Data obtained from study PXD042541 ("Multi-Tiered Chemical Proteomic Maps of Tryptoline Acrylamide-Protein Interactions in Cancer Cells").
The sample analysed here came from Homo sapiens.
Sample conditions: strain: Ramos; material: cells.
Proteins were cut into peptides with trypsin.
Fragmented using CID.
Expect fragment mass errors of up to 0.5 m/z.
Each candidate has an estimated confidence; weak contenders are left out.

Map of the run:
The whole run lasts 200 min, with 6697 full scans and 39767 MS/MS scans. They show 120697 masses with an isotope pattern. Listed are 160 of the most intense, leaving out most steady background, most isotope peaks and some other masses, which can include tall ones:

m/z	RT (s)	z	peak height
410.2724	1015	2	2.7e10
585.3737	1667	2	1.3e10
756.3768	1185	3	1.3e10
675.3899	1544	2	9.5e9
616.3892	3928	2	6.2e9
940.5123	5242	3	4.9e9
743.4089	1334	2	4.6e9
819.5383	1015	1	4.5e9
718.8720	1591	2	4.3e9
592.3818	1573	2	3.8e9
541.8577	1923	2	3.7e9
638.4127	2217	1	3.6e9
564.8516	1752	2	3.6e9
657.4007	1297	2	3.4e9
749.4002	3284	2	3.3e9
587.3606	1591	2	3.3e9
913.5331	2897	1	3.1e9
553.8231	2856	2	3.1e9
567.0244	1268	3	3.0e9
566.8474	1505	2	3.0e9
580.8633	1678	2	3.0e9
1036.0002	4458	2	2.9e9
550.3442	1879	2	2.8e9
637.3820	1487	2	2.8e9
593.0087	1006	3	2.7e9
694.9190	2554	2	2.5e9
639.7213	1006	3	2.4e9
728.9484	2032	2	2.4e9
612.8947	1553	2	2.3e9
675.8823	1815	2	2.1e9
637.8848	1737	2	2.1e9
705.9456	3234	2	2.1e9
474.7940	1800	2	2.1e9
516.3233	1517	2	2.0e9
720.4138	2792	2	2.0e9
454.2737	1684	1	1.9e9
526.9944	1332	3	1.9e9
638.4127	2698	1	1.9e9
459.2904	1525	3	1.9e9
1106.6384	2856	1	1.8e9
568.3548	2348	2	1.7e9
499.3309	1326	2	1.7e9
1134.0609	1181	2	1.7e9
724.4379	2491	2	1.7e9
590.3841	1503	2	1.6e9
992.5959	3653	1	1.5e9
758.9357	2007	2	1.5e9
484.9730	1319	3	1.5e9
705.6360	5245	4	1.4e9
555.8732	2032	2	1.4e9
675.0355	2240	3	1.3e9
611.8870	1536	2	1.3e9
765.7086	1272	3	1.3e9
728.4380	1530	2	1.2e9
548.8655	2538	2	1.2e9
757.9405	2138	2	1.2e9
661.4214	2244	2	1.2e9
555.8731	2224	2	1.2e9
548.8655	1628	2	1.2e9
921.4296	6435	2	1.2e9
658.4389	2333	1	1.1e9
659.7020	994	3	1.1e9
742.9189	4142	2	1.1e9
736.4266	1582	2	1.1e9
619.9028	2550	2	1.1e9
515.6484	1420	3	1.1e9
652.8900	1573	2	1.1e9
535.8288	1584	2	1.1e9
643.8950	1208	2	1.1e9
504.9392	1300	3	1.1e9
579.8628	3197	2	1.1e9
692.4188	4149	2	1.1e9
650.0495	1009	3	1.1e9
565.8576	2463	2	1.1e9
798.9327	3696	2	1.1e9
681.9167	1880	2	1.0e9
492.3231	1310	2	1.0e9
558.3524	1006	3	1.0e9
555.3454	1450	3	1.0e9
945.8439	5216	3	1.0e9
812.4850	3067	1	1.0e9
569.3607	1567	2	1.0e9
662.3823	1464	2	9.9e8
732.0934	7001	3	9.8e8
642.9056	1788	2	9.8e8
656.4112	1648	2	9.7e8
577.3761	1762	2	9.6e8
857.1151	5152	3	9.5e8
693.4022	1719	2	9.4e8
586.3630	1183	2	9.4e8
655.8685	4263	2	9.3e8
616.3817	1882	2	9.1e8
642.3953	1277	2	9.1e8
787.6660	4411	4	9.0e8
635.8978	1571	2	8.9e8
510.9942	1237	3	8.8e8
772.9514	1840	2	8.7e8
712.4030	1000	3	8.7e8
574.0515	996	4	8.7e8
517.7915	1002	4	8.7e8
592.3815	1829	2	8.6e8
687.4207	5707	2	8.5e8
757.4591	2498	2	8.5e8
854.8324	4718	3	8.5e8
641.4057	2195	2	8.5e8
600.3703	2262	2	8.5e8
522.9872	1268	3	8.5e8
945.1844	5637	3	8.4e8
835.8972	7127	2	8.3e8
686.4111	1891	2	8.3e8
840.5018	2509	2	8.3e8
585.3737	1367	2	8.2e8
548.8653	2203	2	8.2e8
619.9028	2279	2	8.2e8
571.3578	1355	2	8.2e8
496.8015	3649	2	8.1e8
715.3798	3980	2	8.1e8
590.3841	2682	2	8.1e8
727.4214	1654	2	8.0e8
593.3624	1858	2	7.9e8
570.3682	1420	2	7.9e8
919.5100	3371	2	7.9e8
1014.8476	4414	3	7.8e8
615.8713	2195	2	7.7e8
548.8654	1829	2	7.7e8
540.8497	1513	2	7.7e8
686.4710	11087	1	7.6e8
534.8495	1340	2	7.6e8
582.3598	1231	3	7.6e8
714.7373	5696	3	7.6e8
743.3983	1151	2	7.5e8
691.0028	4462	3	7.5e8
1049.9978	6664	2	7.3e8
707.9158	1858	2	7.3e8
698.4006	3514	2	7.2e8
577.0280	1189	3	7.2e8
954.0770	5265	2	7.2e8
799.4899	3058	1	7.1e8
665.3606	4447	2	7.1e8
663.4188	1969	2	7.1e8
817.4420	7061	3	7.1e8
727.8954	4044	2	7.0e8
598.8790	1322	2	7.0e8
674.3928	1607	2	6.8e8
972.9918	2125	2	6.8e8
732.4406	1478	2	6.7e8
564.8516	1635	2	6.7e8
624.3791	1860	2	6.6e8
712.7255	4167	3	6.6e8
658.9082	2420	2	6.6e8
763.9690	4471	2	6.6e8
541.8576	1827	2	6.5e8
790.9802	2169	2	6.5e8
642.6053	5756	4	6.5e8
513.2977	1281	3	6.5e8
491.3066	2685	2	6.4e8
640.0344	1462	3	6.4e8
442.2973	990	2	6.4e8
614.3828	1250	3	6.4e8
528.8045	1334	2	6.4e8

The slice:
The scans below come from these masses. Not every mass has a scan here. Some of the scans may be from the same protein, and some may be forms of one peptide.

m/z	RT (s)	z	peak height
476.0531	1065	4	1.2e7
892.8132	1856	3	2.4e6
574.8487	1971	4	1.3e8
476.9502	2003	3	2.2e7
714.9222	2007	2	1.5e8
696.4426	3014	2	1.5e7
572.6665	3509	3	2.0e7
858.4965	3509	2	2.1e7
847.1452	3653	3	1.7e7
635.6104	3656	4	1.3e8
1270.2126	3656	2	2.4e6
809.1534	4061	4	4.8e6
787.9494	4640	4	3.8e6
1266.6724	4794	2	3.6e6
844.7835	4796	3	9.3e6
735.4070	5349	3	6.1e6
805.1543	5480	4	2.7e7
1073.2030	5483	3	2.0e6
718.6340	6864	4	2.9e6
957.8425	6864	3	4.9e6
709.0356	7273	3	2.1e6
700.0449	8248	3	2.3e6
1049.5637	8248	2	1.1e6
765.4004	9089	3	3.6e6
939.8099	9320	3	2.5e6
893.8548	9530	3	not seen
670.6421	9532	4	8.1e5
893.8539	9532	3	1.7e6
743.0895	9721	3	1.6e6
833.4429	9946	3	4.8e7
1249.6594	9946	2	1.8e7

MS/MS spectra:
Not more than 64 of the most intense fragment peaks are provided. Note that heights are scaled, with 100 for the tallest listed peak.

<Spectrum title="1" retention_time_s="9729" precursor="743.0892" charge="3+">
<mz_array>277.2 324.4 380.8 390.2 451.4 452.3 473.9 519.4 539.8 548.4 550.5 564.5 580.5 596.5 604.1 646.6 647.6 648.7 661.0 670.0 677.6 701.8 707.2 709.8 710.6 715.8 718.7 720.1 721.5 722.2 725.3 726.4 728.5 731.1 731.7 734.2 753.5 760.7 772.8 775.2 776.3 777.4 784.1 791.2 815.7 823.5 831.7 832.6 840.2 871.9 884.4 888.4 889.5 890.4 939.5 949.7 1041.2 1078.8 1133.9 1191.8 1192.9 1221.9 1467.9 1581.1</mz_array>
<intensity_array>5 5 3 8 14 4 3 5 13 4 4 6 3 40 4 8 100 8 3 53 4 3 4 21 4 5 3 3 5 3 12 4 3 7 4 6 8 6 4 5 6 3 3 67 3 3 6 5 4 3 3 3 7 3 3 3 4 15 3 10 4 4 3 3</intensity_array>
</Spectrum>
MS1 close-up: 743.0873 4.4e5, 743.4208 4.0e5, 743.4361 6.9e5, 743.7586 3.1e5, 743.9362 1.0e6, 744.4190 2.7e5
Peptide: [TMTpro]-FDADPVELFEIPVK[TMTpro] (firm)
Source protein: Glycerophosphocholine phosphodiesterase GPCPD1 (GPCPD1, Q9NPB8)
Ions assigned: 451.4 is y1 | 550.5 is y2 | 647.6 is y3 | 324.4 is y3 2+ | 760.7 is y4 | 753.5 is b4 | 949.7 is b6 | 1078.8 is b7 | 539.8 is b7 2+ | 1191.8 is b8 | 596.5 is b8 2+ | 670.0 is b9 2+ | 1467.9 is b10 | 791.2 is b11 2+ | 661.0 is b9-H2O 2+ | 725.3 is b10-H2O 2+ | 648.7 is y3 isotope | 1192.9 is b8 isotope

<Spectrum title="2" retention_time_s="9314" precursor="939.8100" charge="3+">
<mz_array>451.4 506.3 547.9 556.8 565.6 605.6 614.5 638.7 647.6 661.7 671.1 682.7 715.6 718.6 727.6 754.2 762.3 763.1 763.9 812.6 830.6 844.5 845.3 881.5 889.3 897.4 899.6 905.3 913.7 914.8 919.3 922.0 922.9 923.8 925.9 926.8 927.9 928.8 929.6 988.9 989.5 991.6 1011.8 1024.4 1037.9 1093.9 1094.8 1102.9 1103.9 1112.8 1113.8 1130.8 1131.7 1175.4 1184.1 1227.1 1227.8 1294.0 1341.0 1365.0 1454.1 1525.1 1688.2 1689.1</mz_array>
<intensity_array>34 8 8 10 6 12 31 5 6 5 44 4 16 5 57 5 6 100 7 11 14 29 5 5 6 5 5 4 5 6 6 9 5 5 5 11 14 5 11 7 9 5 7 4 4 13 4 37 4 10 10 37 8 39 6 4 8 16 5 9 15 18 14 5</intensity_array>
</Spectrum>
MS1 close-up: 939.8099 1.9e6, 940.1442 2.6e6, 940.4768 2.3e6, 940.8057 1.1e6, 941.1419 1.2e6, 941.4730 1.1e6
Peptide: [TMTpro]-VYDEEATDLLAYWNDTYK[TMTpro] (firm)
Source protein: Protein phosphatase Slingshot homolog 2 (SSH2, Q76I76)
Ions assigned: 451.4 is y1 | 614.5 is y2 | 715.6 is y3 | 830.6 is y4 | 1130.8 is y6 | 1294.0 is y7 | 647.6 is y7 2+ | 1365.0 is y8 | 682.7 is b3 | 1011.8 is b6 | 1227.8 is b8 | 1341.0 is b9 | 671.1 is b9 2+ | 1454.1 is b10 | 727.6 is b10 2+ | 1525.1 is b11 | 763.1 is b11 2+ | 1688.2 is b12 | 844.5 is b12 2+ | 1102.9 is b16 2+ | 812.6 is y4-H2O | 926.8 is y5-H2O | 1113.8 is y6-NH3 | 718.6 is b10-H2O 2+ | 754.2 is b11-H2O 2+ | 1093.9 is b16-H2O 2+ | 1175.4 is b17-H2O 2+ | 1112.8 is b7 or y6-H2O | 1131.7 is y6 isotope | 1689.1 is b12 isotope

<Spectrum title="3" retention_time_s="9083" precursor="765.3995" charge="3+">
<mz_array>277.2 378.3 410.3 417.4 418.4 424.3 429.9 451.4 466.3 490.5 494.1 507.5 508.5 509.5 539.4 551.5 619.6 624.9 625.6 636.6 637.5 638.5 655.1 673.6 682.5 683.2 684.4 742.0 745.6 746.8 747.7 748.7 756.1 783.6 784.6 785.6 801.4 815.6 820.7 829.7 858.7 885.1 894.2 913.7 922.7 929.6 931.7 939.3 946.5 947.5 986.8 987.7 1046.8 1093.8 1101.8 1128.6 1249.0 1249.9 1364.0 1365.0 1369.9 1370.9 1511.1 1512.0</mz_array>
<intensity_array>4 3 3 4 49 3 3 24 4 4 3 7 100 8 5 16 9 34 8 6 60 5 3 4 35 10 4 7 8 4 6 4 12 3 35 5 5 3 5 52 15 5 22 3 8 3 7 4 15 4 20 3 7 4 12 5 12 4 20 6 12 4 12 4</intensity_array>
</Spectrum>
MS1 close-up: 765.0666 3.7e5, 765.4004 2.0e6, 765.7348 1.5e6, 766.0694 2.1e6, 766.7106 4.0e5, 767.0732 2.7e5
Peptide: [TMTpro]-LPDDLQDFDFFEGK[TMTpro] (firm)
Source protein: INO80 complex subunit D (INO80D, Q53TQ3)
Ions assigned: 451.4 is y1 | 508.5 is y2 | 637.5 is y3 | 784.6 is y4 | 931.7 is y5 | 1046.8 is y6 | 655.1 is y8 2+ | 939.3 is y13 2+ | 418.4 is b1 | 745.6 is b4 | 858.7 is b5 | 986.8 is b6 | 1101.8 is b7 | 551.5 is b7 2+ | 1249.0 is b8 | 624.9 is b8 2+ | 1364.0 is b9 | 682.5 is b9 2+ | 1511.1 is b10 | 756.1 is b10 2+ | 829.7 is b11 2+ | 894.2 is b12 2+ | 922.7 is b13 2+ | 490.5 is y2-H2O | 619.6 is y3-H2O | 673.6 is b9-H2O 2+ | 820.7 is b11-H2O 2+ | 885.1 is b12-H2O 2+ | 509.5 is y2 isotope | 638.5 is y3 isotope | 746.8 is b4 isotope | 785.6 is y4 isotope | 987.7 is b6 isotope | 1249.9 is b8 isotope | 1365.0 is b9 isotope | 1512.0 is b10 isotope

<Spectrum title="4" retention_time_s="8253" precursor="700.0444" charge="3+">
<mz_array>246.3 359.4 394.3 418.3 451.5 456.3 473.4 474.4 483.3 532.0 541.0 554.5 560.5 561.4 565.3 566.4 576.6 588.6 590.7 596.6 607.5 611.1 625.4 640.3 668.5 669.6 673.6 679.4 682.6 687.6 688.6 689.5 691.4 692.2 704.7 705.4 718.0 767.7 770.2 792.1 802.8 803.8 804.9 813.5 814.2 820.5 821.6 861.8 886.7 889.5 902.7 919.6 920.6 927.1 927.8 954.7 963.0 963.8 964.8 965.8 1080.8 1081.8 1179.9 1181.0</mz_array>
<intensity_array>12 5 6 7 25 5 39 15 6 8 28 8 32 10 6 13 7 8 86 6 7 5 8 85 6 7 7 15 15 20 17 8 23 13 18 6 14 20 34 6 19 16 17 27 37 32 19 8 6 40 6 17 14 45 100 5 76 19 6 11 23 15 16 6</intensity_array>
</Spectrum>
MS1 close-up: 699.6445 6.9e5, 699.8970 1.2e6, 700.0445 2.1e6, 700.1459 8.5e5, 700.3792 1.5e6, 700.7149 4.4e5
Peptide: [TMTpro]-LGLVDYDVVEMSNLAR (firm)
Source protein: Adenylyltransferase and sulfurtransferase MOCS3 (MOCS3, O95396)
Ions assigned: 246.3 is y2 | 359.4 is y3 | 473.4 is y4 | 560.5 is y5 | 691.4 is y6 | 820.5 is y7 | 919.6 is y8 | 418.3 is b1 | 588.6 is b3 | 687.6 is b4 | 965.8 is b6 | 1080.8 is b7 | 541.0 is b7 2+ | 1179.9 is b8 | 590.7 is b8 2+ | 640.3 is b9 2+ | 704.7 is b10 2+ | 770.2 is b11 2+ | 813.5 is b12 2+ | 927.1 is b14 2+ | 963.0 is b15 2+ | 456.3 is y4-NH3 | 902.7 is y8-NH3 | 451.5 is y8-H2O 2+ | 669.6 is b4-H2O | 861.8 is b13-H2O 2+ | 474.4 is y4 isotope | 561.4 is y5 isotope | 692.2 is y6 isotope | 821.6 is y7 isotope | 1081.8 is b7 isotope | 1181.0 is b8 isotope

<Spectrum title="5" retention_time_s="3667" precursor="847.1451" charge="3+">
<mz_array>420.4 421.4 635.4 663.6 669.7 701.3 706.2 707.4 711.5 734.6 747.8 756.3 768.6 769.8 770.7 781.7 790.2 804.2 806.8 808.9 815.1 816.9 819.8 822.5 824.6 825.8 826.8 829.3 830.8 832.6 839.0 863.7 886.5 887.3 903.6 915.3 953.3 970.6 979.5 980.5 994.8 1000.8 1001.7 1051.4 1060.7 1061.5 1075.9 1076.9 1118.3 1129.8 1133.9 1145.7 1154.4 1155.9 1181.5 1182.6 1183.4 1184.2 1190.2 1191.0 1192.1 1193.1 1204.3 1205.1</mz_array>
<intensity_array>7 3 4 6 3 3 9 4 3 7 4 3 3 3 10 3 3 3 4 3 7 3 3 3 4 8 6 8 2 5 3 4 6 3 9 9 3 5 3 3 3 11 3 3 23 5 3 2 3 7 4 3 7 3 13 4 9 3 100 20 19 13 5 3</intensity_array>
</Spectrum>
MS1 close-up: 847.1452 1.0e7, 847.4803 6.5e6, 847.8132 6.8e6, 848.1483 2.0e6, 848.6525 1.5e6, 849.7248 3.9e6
Peptide: [TMTpro]-DYQGPLK[TMTpro]EHEVTIFVR (firm)
Source protein: ATP-citrate synthase (ACLY, P53396)
Ions assigned: 635.4 is y5 | 734.6 is y6 | 863.7 is y7 | 1000.8 is y8 | 1129.8 is y9 | 781.7 is y10 2+ | 915.3 is y13 2+ | 420.4 is b1 | 711.5 is b3 | 768.6 is b4 | 706.2 is b7 2+ | 770.7 is b8 2+ | 903.6 is b10 2+ | 953.3 is b11 2+ | 1133.9 is b14 2+ | 1183.4 is b15 2+ | 829.3 is y11-H2O 2+ | 1001.7 is y8 isotope

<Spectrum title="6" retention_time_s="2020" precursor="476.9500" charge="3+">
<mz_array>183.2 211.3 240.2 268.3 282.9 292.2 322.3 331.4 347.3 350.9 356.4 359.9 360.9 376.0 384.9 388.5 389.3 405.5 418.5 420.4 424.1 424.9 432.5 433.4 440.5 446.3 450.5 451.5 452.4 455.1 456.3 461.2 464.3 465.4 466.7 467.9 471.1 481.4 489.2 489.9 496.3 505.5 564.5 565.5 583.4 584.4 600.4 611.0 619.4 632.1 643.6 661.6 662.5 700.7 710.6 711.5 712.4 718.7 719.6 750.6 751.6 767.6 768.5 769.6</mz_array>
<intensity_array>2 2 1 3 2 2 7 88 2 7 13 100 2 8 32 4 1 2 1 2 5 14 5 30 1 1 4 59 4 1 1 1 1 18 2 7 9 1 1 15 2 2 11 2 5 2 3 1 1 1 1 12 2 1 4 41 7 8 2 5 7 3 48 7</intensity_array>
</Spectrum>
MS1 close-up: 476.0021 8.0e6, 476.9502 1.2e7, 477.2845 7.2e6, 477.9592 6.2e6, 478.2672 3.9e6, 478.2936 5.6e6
Relative to scan 5, this peptide measures about 1110.59 Da lighter. The peaks in common include scan 5's b1, b3 and b4. Moved by the same mass, divided by the ion's charge: that scan's y13 2+ to 359.9 (y4 2+ here).
Peptide: [TMTpro]-DYQGPLK[TMTpro] (firm)
Source protein: ATP-citrate synthase (ACLY, P53396)
Ions assigned: 451.5 is y1 | 564.5 is y2 | 282.9 is y2 2+ | 661.6 is y3 | 331.4 is y3 2+ | 718.7 is y4 | 359.9 is y4 2+ | 505.5 is y6 2+ | 420.4 is b1 | 583.4 is b2 | 711.5 is b3 | 356.4 is b3 2+ | 768.5 is b4 | 384.9 is b4 2+ | 489.9 is b6 2+ | 750.6 is b4-H2O | 433.4 is b5 2+ or y1-H2O | 471.1 is precursor-H2O 3+ | 452.4 is y1 isotope | 565.5 is y2 isotope | 584.4 is b2 isotope | 662.5 is y3 isotope | 712.4 is b3 isotope | 719.6 is y4 isotope | 769.6 is b4 isotope

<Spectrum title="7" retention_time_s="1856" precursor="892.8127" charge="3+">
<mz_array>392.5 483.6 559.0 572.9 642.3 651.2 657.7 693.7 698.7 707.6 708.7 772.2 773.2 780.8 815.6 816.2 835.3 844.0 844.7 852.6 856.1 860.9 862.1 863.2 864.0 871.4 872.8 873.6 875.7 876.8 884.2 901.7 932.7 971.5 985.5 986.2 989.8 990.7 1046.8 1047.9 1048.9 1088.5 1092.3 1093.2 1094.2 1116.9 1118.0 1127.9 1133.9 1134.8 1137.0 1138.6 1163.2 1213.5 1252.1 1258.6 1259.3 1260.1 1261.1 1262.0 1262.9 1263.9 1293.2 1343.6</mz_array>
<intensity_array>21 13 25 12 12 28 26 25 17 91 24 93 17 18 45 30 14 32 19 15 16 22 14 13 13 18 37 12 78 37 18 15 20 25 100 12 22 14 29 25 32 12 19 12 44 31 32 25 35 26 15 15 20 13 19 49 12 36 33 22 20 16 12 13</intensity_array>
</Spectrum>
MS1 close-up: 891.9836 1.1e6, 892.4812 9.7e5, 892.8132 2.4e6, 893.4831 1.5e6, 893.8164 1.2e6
Peptide: [TMTpro]-RPSQGAAGSPSLESGGGPAPPALGPR with an M+1 precursor (firm)
Source protein: Cytokine receptor common subunit beta (CSF2RB, P32927)
Ions assigned: 707.6 is y7 | 875.7 is y9 | 932.7 is y10 | 989.8 is y11 | 1046.8 is y12 | 1133.9 is y13 | 780.8 is y17 2+ | 852.6 is y19 2+ | 901.7 is b6 | 1116.9 is b9 | 651.2 is b11 2+ | 772.2 is b13 2+ | 815.6 is b14 2+ | 844.0 is b15 2+ | 872.8 is b16 2+ | 985.5 is b19 2+ | 1118.0 is b22 2+ | 835.3 is b15-H2O 2+ | 708.7 is y7 isotope | 876.8 is y9 isotope | 990.7 is y11 isotope | 1134.8 is y13 isotope

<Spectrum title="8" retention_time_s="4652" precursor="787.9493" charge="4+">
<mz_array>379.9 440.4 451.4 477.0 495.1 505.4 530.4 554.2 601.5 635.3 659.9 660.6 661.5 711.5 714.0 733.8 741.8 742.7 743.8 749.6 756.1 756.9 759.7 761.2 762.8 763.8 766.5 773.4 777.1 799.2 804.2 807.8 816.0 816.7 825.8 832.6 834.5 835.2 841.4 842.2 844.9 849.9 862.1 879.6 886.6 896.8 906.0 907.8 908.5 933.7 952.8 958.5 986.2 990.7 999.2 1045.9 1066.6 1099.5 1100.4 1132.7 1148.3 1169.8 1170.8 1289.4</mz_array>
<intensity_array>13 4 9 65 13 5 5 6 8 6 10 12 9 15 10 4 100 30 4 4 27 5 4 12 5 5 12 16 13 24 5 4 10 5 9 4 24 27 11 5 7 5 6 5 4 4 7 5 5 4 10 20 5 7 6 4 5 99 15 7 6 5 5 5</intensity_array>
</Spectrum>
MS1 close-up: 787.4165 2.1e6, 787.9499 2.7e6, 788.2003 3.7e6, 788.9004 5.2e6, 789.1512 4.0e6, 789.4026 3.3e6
Peptide: [TMTpro]-EYTDENIQEGLAPK[TMTpro]PPPPIK[TMTpro] (good)
Source protein: Mediator of RNA polymerase II transcription subunit 7 (MED7, O43513)
Ions assigned: 451.4 is y1 | 379.9 is y4 2+ | 952.8 is y6 | 477.0 is y6 2+ | 777.1 is y9 2+ | 862.1 is y11 2+ | 990.7 is y13 2+ | 714.0 is b9 2+ | 799.2 is b11 2+ | 834.5 is b12 2+ | 1099.5 is b14 2+

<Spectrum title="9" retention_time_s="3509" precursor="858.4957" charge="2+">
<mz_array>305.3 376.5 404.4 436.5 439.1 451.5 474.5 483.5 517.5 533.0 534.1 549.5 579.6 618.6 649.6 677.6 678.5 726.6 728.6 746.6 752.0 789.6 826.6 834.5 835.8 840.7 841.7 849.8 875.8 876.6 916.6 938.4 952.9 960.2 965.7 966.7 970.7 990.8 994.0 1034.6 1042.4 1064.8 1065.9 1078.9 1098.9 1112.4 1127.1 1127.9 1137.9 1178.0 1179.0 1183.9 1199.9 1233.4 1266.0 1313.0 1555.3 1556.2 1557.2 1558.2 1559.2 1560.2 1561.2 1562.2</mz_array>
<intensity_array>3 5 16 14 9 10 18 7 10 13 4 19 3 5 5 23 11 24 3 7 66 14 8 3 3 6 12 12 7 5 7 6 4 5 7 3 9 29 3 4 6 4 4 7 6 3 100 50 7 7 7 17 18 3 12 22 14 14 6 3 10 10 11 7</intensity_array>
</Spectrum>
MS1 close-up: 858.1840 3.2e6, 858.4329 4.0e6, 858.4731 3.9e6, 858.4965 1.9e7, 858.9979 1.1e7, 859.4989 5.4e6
Peptide: [TMTpro]-VLTQEDFQK[TMTpro] (firm)
Source protein: Protein SDA1 homolog (SDAD1, Q9NVU7)
Ions assigned: 451.5 is y1 | 579.6 is y2 | 726.6 is y3 | 841.7 is y4 | 970.7 is y5 | 1098.9 is y6 | 1199.9 is y7 | 1313.0 is y8 | 404.4 is b1 | 517.5 is b2 | 618.6 is b3 | 746.6 is b4 | 875.8 is b5 | 990.8 is b6 | 1137.9 is b7 | 1266.0 is b8 | 952.9 is y5-H2O | 728.6 is b4-H2O | 376.5 is a1 | 849.8 is precursor-H2O 2+

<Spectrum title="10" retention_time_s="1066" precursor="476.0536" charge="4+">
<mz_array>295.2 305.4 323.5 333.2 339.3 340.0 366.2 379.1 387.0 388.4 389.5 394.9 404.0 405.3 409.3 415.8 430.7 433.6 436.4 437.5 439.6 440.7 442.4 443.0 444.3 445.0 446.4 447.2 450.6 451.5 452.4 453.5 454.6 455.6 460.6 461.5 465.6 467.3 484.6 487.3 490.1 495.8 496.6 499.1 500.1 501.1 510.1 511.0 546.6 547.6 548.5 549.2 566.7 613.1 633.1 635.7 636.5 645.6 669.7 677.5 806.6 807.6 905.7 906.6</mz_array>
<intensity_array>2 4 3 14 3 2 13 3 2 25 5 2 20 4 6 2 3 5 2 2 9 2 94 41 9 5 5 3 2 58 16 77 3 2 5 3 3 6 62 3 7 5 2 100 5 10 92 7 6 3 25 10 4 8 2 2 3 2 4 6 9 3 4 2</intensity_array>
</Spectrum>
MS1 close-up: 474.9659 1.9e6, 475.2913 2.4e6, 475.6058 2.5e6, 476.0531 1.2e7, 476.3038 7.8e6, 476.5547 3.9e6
Peptide: K[TMTpro]DEEVLK[TMTpro]K[TMTpro] (tentative); or [TMTpro]-KDEEVLK[TMTpro]K[TMTpro] (speculative)
The peaks do not settle the modification site.
Source protein: ATP-dependent RNA helicase DDX39A (DDX39A, O00148) (or a close relative)
Ions assigned for the leading candidate: 451.5 is y1 | 442.4 is y2 2+ | 499.1 is y3 2+ | 366.2 is y4 3+ | 613.1 is y5 2+ | 806.6 is b4 | 404.0 is b4 2+ | 905.7 is b5 | 453.5 is b5 2+ | 510.1 is b6 2+ | 484.6 is b7 3+ | 444.3 is b5-H2O 2+ | 501.1 is b6-H2O 2+ | 548.5 is b2 or y4 2+ | 452.4 is y1 isotope | 807.6 is b4 isotope | 906.6 is b5 isotope

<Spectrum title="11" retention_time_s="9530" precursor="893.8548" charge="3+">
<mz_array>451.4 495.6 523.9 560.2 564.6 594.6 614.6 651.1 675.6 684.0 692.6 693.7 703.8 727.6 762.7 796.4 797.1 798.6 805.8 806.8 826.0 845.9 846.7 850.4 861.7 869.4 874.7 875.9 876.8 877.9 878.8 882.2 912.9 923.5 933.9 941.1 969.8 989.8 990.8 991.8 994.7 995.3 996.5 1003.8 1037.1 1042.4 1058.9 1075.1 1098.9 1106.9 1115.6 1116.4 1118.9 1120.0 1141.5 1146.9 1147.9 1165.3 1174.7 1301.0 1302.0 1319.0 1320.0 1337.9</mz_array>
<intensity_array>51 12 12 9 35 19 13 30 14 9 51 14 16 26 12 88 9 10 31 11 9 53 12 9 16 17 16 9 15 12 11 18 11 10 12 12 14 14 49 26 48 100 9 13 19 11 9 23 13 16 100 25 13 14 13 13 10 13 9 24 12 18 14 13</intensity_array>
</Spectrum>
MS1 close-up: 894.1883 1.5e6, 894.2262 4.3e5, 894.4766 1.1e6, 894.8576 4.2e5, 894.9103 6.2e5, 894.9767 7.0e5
Peptide: [TMTpro]-EIVTEIESISQGVGQIQLK[TMTpro] (firm)
Source protein: Protein phosphatase Slingshot homolog 2 (SSH2, Q76I76)
Ions assigned: 451.4 is y1 | 564.6 is y2 | 692.6 is y3 | 805.8 is y4 | 933.9 is y5 | 990.8 is y6 | 1146.9 is y8 | 876.8 is b5 | 989.8 is b6 | 1118.9 is b7 | 1319.0 is b9 | 703.8 is b10 2+ | 796.4 is b12 2+ | 845.9 is b13 2+ | 994.7 is b16 2+ | 1115.6 is b18 2+ | 675.6 is y3-NH3 | 651.1 is b9-H2O 2+ | 693.7 is y3 isotope | 806.8 is y4 isotope | 991.8 is y6 isotope | 1147.9 is y8 isotope | 1320.0 is b9 isotope

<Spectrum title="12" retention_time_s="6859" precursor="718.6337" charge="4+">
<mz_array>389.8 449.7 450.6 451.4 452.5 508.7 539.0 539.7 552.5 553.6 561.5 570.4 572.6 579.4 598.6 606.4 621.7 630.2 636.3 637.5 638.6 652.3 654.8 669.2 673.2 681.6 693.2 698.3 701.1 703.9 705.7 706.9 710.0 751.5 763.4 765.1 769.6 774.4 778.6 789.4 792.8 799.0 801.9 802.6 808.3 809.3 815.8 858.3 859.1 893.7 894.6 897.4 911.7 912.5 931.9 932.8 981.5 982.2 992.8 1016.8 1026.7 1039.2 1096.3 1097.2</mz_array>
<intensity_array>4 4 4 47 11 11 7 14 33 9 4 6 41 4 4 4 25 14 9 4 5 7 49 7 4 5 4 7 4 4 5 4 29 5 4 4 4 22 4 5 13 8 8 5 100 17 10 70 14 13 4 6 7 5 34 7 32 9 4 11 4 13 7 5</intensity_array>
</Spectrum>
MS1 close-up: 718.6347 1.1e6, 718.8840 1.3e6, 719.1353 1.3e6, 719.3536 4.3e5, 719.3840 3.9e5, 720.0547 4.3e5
Peptide: [TMTpro]-K[TMTpro]FMQDPMEVFVDDETK[TMTpro] (firm)
Source protein: ATP-dependent RNA helicase DDX39A (DDX39A, O00148)
Ions assigned: 451.4 is y1 | 552.5 is y2 | 681.6 is y3 | 508.7 is b3 2+ | 572.6 is b4 2+ | 630.2 is b5 2+ | 808.3 is b8 2+ | 858.3 is b9 2+ | 931.9 is b10 2+ | 981.5 is b11 2+ | 1096.3 is b13 2+ | 452.5 is y1 isotope | 553.6 is y2 isotope

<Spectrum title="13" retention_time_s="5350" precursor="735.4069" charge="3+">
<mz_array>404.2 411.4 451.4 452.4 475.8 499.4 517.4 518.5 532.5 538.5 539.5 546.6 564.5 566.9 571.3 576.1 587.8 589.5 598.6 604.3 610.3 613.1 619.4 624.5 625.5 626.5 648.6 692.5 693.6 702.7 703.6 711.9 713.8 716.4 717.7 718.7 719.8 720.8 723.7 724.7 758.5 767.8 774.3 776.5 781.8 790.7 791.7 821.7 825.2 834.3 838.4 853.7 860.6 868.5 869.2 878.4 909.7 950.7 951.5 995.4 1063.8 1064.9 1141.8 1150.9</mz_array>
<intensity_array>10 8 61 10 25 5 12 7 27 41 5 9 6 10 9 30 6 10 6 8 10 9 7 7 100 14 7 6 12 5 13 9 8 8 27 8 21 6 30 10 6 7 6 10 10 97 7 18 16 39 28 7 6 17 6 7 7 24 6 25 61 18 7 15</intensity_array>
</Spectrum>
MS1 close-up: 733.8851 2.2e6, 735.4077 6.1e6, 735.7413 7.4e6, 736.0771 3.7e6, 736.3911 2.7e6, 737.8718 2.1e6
Peptide: [TMTpro]-GALFQEISSNDISSK[TMTpro] (firm)
Source protein: DNA repair endonuclease XPF (ERCC4, Q92889)
Ions assigned: 451.4 is y1 | 538.5 is y2 | 625.5 is y3 | 853.7 is y5 | 1141.8 is y8 | 571.3 is y8 2+ | 692.5 is y10 2+ | 546.6 is b3 | 693.6 is b4 | 821.7 is b5 | 950.7 is b6 | 1063.8 is b7 | 532.5 is b7 2+ | 1150.9 is b8 | 576.1 is b8 2+ | 790.7 is b12 2+ | 834.3 is b13 2+ | 781.8 is b12-H2O 2+ | 825.2 is b13-H2O 2+ | 452.4 is y1 isotope | 539.5 is y2 isotope | 626.5 is y3 isotope | 951.5 is b6 isotope | 1064.9 is b7 isotope

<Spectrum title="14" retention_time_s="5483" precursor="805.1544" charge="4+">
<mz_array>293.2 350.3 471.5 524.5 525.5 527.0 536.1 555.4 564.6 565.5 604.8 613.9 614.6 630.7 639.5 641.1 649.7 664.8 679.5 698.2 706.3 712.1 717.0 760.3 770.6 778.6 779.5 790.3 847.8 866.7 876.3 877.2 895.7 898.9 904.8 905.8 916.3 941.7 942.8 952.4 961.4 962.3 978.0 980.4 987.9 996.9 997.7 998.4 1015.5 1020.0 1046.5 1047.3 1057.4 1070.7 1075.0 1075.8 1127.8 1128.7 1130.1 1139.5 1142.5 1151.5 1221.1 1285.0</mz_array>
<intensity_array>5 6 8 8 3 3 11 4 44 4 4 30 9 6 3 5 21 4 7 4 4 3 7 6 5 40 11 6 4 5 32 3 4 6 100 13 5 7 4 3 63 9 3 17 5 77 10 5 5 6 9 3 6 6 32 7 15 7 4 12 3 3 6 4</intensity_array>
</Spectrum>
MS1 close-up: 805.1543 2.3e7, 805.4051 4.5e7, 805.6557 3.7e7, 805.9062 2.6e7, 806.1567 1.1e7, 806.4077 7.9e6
Peptide: [TMTpro]-TTDGVYEGVAIGGDRYPGSTFMDHVLR (firm)
Source protein: ATP-citrate synthase (ACLY, P53396)
Ions assigned: 524.5 is y4 | 639.5 is y5 | 770.6 is y6 | 712.1 is y12 2+ | 790.3 is y13 2+ | 876.3 is y15 2+ | 961.4 is y17 2+ | 996.9 is y18 2+ | 1046.5 is y19 2+ | 1075.0 is y20 2+ | 1139.5 is y21 2+ | 679.5 is b4 | 778.6 is b5 | 941.7 is b6 | 471.5 is b6 2+ | 1070.7 is b7 | 536.1 is b7 2+ | 1127.8 is b8 | 564.6 is b8 2+ | 613.9 is b9 2+ | 649.7 is b10 2+ | 980.4 is b16 2+ | 904.8 is y16 2+ or y25 3+ | 525.5 is y4 isotope | 779.5 is b5 isotope | 942.8 is b6 isotope | 1128.7 is b8 isotope

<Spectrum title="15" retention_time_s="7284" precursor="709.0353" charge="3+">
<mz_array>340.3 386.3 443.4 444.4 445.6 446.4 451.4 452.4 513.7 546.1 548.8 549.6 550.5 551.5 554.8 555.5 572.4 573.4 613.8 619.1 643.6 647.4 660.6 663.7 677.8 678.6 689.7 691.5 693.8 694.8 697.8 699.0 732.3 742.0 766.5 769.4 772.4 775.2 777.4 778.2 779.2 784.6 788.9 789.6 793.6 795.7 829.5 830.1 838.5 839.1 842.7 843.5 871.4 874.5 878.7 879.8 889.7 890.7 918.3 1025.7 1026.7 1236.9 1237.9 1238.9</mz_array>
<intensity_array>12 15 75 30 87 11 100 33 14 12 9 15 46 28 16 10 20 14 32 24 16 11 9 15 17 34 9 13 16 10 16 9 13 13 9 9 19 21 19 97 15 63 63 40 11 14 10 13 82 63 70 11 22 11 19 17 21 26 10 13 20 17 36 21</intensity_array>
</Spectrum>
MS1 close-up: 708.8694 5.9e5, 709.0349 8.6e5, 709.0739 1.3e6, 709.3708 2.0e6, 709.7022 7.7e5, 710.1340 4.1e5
Peptide: [TMTpro]-LAFELFAEEQAEGPNR (good)
Source protein: Lysophospholipid acyltransferase LPCAT4 (LPCAT4, Q643R3)
Ions assigned: 443.4 is y4 | 572.4 is y5 | 550.5 is y10 2+ | 878.7 is b5 | 1025.7 is b6 | 613.8 is b8 2+ | 677.8 is b9 2+ | 742.0 is b10 2+ | 777.4 is b11 2+ | 386.3 is y3 or y7 2+ | 444.4 is y4 isotope

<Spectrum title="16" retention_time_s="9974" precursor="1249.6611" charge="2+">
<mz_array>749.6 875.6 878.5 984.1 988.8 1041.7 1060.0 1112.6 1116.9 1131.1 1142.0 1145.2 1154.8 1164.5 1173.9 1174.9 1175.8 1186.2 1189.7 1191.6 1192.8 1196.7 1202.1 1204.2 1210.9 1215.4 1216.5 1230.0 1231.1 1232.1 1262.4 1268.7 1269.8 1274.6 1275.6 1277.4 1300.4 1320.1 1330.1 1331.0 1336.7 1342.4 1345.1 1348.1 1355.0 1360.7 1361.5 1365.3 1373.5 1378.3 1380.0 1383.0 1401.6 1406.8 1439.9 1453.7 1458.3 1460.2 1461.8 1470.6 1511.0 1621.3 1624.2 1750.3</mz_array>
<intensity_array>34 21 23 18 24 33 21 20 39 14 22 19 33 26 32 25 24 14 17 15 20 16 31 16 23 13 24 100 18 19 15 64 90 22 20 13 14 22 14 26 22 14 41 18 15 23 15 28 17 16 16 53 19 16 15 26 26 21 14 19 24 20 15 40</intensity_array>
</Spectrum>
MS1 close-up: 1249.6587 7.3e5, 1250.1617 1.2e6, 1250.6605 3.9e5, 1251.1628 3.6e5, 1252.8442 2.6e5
Peptide: [TMTpro]-EEADEYIDIGALNGIFVLGR (good)
Source protein: ATP-citrate synthase (ACLY, P53396)
Ions assigned: 988.8 is y9 | 1060.0 is y10 | 1116.9 is y11 | 1230.0 is y12 | 1345.1 is y13 | 1621.3 is y15 | 1750.3 is y16 | 749.6 is b4 | 878.5 is b5 | 1041.7 is b6 | 1154.8 is b7 | 1269.8 is b8 | 1383.0 is b9 | 1439.9 is b10 | 1511.0 is b11 | 1355.0 is a9 | 875.6 is y8 or y16 2+ | 1231.1 is y12 isotope

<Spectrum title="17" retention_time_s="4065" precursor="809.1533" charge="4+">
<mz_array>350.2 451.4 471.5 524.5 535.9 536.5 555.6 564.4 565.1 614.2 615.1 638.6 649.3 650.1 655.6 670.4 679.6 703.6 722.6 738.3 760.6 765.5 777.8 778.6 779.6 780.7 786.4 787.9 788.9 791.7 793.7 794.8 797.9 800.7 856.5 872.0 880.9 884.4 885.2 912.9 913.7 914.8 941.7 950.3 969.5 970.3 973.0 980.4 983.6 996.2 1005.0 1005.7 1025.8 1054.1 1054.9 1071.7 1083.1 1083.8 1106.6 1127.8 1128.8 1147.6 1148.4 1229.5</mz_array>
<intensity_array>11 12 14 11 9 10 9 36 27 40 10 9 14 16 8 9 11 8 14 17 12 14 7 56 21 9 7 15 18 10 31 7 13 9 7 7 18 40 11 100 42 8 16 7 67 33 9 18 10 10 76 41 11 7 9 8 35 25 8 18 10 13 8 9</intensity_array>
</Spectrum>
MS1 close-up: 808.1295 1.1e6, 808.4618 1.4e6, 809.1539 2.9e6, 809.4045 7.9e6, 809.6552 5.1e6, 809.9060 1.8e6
Relative to scan 14, this peptide measures about 16.00 Da heavier. Recurring here: scan 14's b4, b5, b6, b8, b9 2+, b16 2+ and y4. Moved by the same mass, divided by the ion's charge: scan 14's y6 to 786.4, y15 2+ to 884.4, y19 2+ to 1054.1.
Peptide: [TMTpro]-TTDGVYEGVAIGGDRYPGSTFM[Oxidation]DHVLR (good)
Source protein: ATP-citrate synthase (ACLY, P53396)
Ions assigned: 524.5 is y4 | 786.4 is y6 | 638.6 is y11 2+ | 884.4 is y15 2+ | 912.9 is y16 2+ | 670.4 is y18 3+ | 1054.1 is y19 2+ | 765.5 is y21 3+ | 679.6 is b4 | 778.6 is b5 | 941.7 is b6 | 1127.8 is b8 | 614.2 is b9 2+ | 980.4 is b16 2+ | 760.6 is b5-H2O | 779.6 is b5 isotope | 1128.8 is b8 isotope

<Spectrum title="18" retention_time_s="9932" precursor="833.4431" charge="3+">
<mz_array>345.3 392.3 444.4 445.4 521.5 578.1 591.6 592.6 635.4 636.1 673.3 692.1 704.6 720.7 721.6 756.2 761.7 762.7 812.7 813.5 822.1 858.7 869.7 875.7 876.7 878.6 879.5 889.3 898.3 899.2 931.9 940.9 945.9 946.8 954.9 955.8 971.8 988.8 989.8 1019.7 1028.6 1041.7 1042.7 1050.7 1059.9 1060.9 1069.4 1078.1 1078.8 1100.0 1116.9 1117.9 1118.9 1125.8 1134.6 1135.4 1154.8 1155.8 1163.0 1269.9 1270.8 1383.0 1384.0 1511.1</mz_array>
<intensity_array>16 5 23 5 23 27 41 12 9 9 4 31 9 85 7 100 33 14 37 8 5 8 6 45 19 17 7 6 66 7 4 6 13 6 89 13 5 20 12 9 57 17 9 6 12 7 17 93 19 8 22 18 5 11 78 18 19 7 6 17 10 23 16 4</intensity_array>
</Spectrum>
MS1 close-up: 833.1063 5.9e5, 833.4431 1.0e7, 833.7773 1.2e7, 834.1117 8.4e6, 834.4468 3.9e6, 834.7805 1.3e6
The same neutral mass as scan 16, in a different charge state. The peaks in common include that scan's b6, b7, b8, b9, b11, y9, y10 and y11.
Peptide: [TMTpro]-EEADEYIDIGALNGIFVLGR (firm)
Source protein: ATP-citrate synthase (ACLY, P53396)
Ions assigned: 345.3 is y3 | 444.4 is y4 | 591.6 is y5 | 704.6 is y6 | 761.7 is y7 | 875.7 is y8 | 988.8 is y9 | 1059.9 is y10 | 1116.9 is y11 | 673.3 is y13 2+ | 878.6 is b5 | 1041.7 is b6 | 1154.8 is b7 | 578.1 is b7 2+ | 1269.9 is b8 | 1383.0 is b9 | 692.1 is b9 2+ | 720.7 is b10 2+ | 1511.1 is b11 | 756.2 is b11 2+ | 812.7 is b12 2+ | 869.7 is b13 2+ | 898.3 is b14 2+ | 954.9 is b15 2+ | 1163.0 is b19 2+ | 858.7 is y8-NH3 | 971.8 is y9-NH3 | 889.3 is b14-H2O 2+ | 945.9 is b15-H2O 2+ | 521.5 is b6 2+ or y10-H2O 2+ | 445.4 is y4 isotope | 592.6 is y5 isotope | 762.7 is y7 isotope | 876.7 is y8 isotope | 879.5 is b5 isotope | 989.8 is y9 isotope | 1042.7 is b6 isotope | 1060.9 is y10 isotope | 1117.9 is y11 isotope | 1155.8 is b7 isotope | 1270.8 is b8 isotope | 1384.0 is b9 isotope

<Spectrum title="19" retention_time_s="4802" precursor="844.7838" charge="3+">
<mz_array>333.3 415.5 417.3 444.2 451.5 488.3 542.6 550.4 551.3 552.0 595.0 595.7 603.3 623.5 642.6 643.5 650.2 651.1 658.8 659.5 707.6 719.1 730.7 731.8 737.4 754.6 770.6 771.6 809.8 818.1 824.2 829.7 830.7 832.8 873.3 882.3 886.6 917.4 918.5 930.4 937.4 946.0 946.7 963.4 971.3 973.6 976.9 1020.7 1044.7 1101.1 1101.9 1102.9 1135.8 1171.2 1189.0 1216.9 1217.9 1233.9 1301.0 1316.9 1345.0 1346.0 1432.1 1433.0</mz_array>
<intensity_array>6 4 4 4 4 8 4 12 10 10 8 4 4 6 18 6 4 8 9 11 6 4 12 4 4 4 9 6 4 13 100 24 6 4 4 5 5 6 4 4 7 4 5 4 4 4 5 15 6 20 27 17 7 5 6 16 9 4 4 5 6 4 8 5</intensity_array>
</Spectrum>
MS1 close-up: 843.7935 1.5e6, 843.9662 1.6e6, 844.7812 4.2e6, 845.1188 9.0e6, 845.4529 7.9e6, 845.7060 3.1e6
Peptide: [TMTpro]-ASPVAVGSSGAGADPSFQPVLSAR (firm)
Source protein: Transcription factor Gibbin (AHDC1, Q5TGY3)
Ions assigned: 333.3 is y3 | 642.6 is y6 | 770.6 is y7 | 1101.9 is y10 | 1216.9 is y11 | 1345.0 is y13 | 824.2 is y17 2+ | 659.5 is b4 | 730.7 is b5 | 829.7 is b6 | 886.6 is b7 | 1189.0 is b11 | 595.0 is b11 2+ | 1316.9 is b13 | 1432.1 is b14 | 882.3 is b17 2+ | 643.5 is y6 isotope | 731.8 is b5 isotope | 771.6 is y7 isotope | 830.7 is b6 isotope | 1102.9 is y10 isotope | 1217.9 is y11 isotope | 1346.0 is y13 isotope | 1433.0 is b14 isotope

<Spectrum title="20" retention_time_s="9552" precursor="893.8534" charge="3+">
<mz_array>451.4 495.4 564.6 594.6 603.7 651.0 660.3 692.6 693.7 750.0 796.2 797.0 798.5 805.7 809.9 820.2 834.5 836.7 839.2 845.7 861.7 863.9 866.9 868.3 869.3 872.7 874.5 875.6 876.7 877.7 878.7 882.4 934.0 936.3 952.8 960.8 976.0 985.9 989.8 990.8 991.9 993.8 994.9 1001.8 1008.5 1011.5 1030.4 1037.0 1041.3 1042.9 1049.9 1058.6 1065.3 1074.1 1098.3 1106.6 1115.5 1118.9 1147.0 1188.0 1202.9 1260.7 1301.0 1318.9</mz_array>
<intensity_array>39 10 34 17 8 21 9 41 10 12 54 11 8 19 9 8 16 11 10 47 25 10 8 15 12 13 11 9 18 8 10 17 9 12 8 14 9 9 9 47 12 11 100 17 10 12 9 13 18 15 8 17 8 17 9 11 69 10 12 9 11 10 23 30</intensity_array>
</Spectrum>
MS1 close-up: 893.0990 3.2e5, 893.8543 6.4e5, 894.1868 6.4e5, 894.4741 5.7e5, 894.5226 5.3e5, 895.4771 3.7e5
The same precursor as scan 11 and at about the same time. Shared peaks include scan 11's b16 2+, b18 2+, y1, y2, y3, y4, y6 and y8.
Peptide: [TMTpro]-EIVTEIESISQGVGQIQLK[TMTpro] (firm)
Source protein: Protein phosphatase Slingshot homolog 2 (SSH2, Q76I76)
Ions assigned: 451.4 is y1 | 564.6 is y2 | 692.6 is y3 | 805.7 is y4 | 990.8 is y6 | 1147.0 is y8 | 876.7 is b5 | 1118.9 is b7 | 1318.9 is b9 | 660.3 is b9 2+ | 796.2 is b12 2+ | 845.7 is b13 2+ | 994.9 is b16 2+ | 1115.5 is b18 2+ | 1049.9 is b17-H2O 2+ | 693.7 is y3 isotope | 877.7 is b5 isotope | 991.9 is y6 isotope

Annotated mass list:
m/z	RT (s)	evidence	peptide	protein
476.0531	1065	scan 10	K[TMTpro]DEEVLK[TMTpro]K[TMTpro] (site uncertain)	DDX39A (or a close relative)
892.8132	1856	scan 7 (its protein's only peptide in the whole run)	[TMTpro]-RPSQGAAGSPSLESGGGPAPPALGPR with an M+1 precursor	CSF2RB (rests on one peptide)
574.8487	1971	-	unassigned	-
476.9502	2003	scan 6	[TMTpro]-DYQGPLK[TMTpro]	ACLY
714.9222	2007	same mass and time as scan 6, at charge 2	[TMTpro]-DYQGPLK[TMTpro]	ACLY
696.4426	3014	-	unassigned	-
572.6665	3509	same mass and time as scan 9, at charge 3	[TMTpro]-VLTQEDFQK[TMTpro]	SDAD1
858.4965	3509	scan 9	[TMTpro]-VLTQEDFQK[TMTpro]	SDAD1
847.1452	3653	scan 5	[TMTpro]-DYQGPLK[TMTpro]EHEVTIFVR	ACLY
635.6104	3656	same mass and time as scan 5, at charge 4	[TMTpro]-DYQGPLK[TMTpro]EHEVTIFVR	ACLY
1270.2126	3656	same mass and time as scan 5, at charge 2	[TMTpro]-DYQGPLK[TMTpro]EHEVTIFVR	ACLY
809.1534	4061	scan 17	[TMTpro]-TTDGVYEGVAIGGDRYPGSTFM[Oxidation]DHVLR	ACLY
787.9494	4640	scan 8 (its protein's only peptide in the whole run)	[TMTpro]-EYTDENIQEGLAPK[TMTpro]PPPPIK[TMTpro]	MED7 (rests on one peptide)
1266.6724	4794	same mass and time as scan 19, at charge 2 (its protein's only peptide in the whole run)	[TMTpro]-ASPVAVGSSGAGADPSFQPVLSAR	AHDC1 (rests on one peptide)
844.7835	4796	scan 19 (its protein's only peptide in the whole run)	[TMTpro]-ASPVAVGSSGAGADPSFQPVLSAR	AHDC1 (rests on one peptide)
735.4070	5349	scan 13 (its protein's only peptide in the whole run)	[TMTpro]-GALFQEISSNDISSK[TMTpro]	ERCC4 (rests on one peptide)
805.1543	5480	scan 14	[TMTpro]-TTDGVYEGVAIGGDRYPGSTFMDHVLR	ACLY
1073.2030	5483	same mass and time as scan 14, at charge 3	[TMTpro]-TTDGVYEGVAIGGDRYPGSTFMDHVLR	ACLY
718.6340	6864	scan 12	[TMTpro]-K[TMTpro]FMQDPMEVFVDDETK[TMTpro]	DDX39A
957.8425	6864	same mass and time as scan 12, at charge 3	[TMTpro]-K[TMTpro]FMQDPMEVFVDDETK[TMTpro]	DDX39A
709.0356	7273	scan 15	[TMTpro]-LAFELFAEEQAEGPNR	LPCAT4
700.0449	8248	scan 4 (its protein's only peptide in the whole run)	[TMTpro]-LGLVDYDVVEMSNLAR	MOCS3 (rests on one peptide)
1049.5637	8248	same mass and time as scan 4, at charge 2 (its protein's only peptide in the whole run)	[TMTpro]-LGLVDYDVVEMSNLAR	MOCS3 (rests on one peptide)
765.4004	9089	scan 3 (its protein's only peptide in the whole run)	[TMTpro]-LPDDLQDFDFFEGK[TMTpro]	INO80D (rests on one peptide)
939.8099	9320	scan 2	[TMTpro]-VYDEEATDLLAYWNDTYK[TMTpro]	SSH2
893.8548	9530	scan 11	[TMTpro]-EIVTEIESISQGVGQIQLK[TMTpro]	SSH2
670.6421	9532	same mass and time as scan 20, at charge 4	[TMTpro]-EIVTEIESISQGVGQIQLK[TMTpro]	SSH2
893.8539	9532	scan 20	[TMTpro]-EIVTEIESISQGVGQIQLK[TMTpro]	SSH2
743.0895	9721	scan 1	[TMTpro]-FDADPVELFEIPVK[TMTpro]	GPCPD1
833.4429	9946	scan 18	[TMTpro]-EEADEYIDIGALNGIFVLGR	ACLY
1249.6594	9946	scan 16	[TMTpro]-EEADEYIDIGALNGIFVLGR	ACLY

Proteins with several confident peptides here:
- Scans 2, 11 and 20: 2 peptides of Protein phosphatase Slingshot homolog 2 (SSH2, Q76I76). These scans cover residues 359-376 and 751-769 of its 1423 residues.
- Scans 5, 6, 14, 16, 17 and 18: 4 peptides of ATP-citrate synthase (ACLY, P53396). These scans cover residues 363-378, 677-703 and 1046-1065 of its 1101 residues.
- Scans 10 and 12: 2 peptides of ATP-dependent RNA helicase DDX39A (DDX39A, O00148). These scans cover residues 155-162 and 240-255 of its 427 residues. 1 of the peptides could also come from a close relative.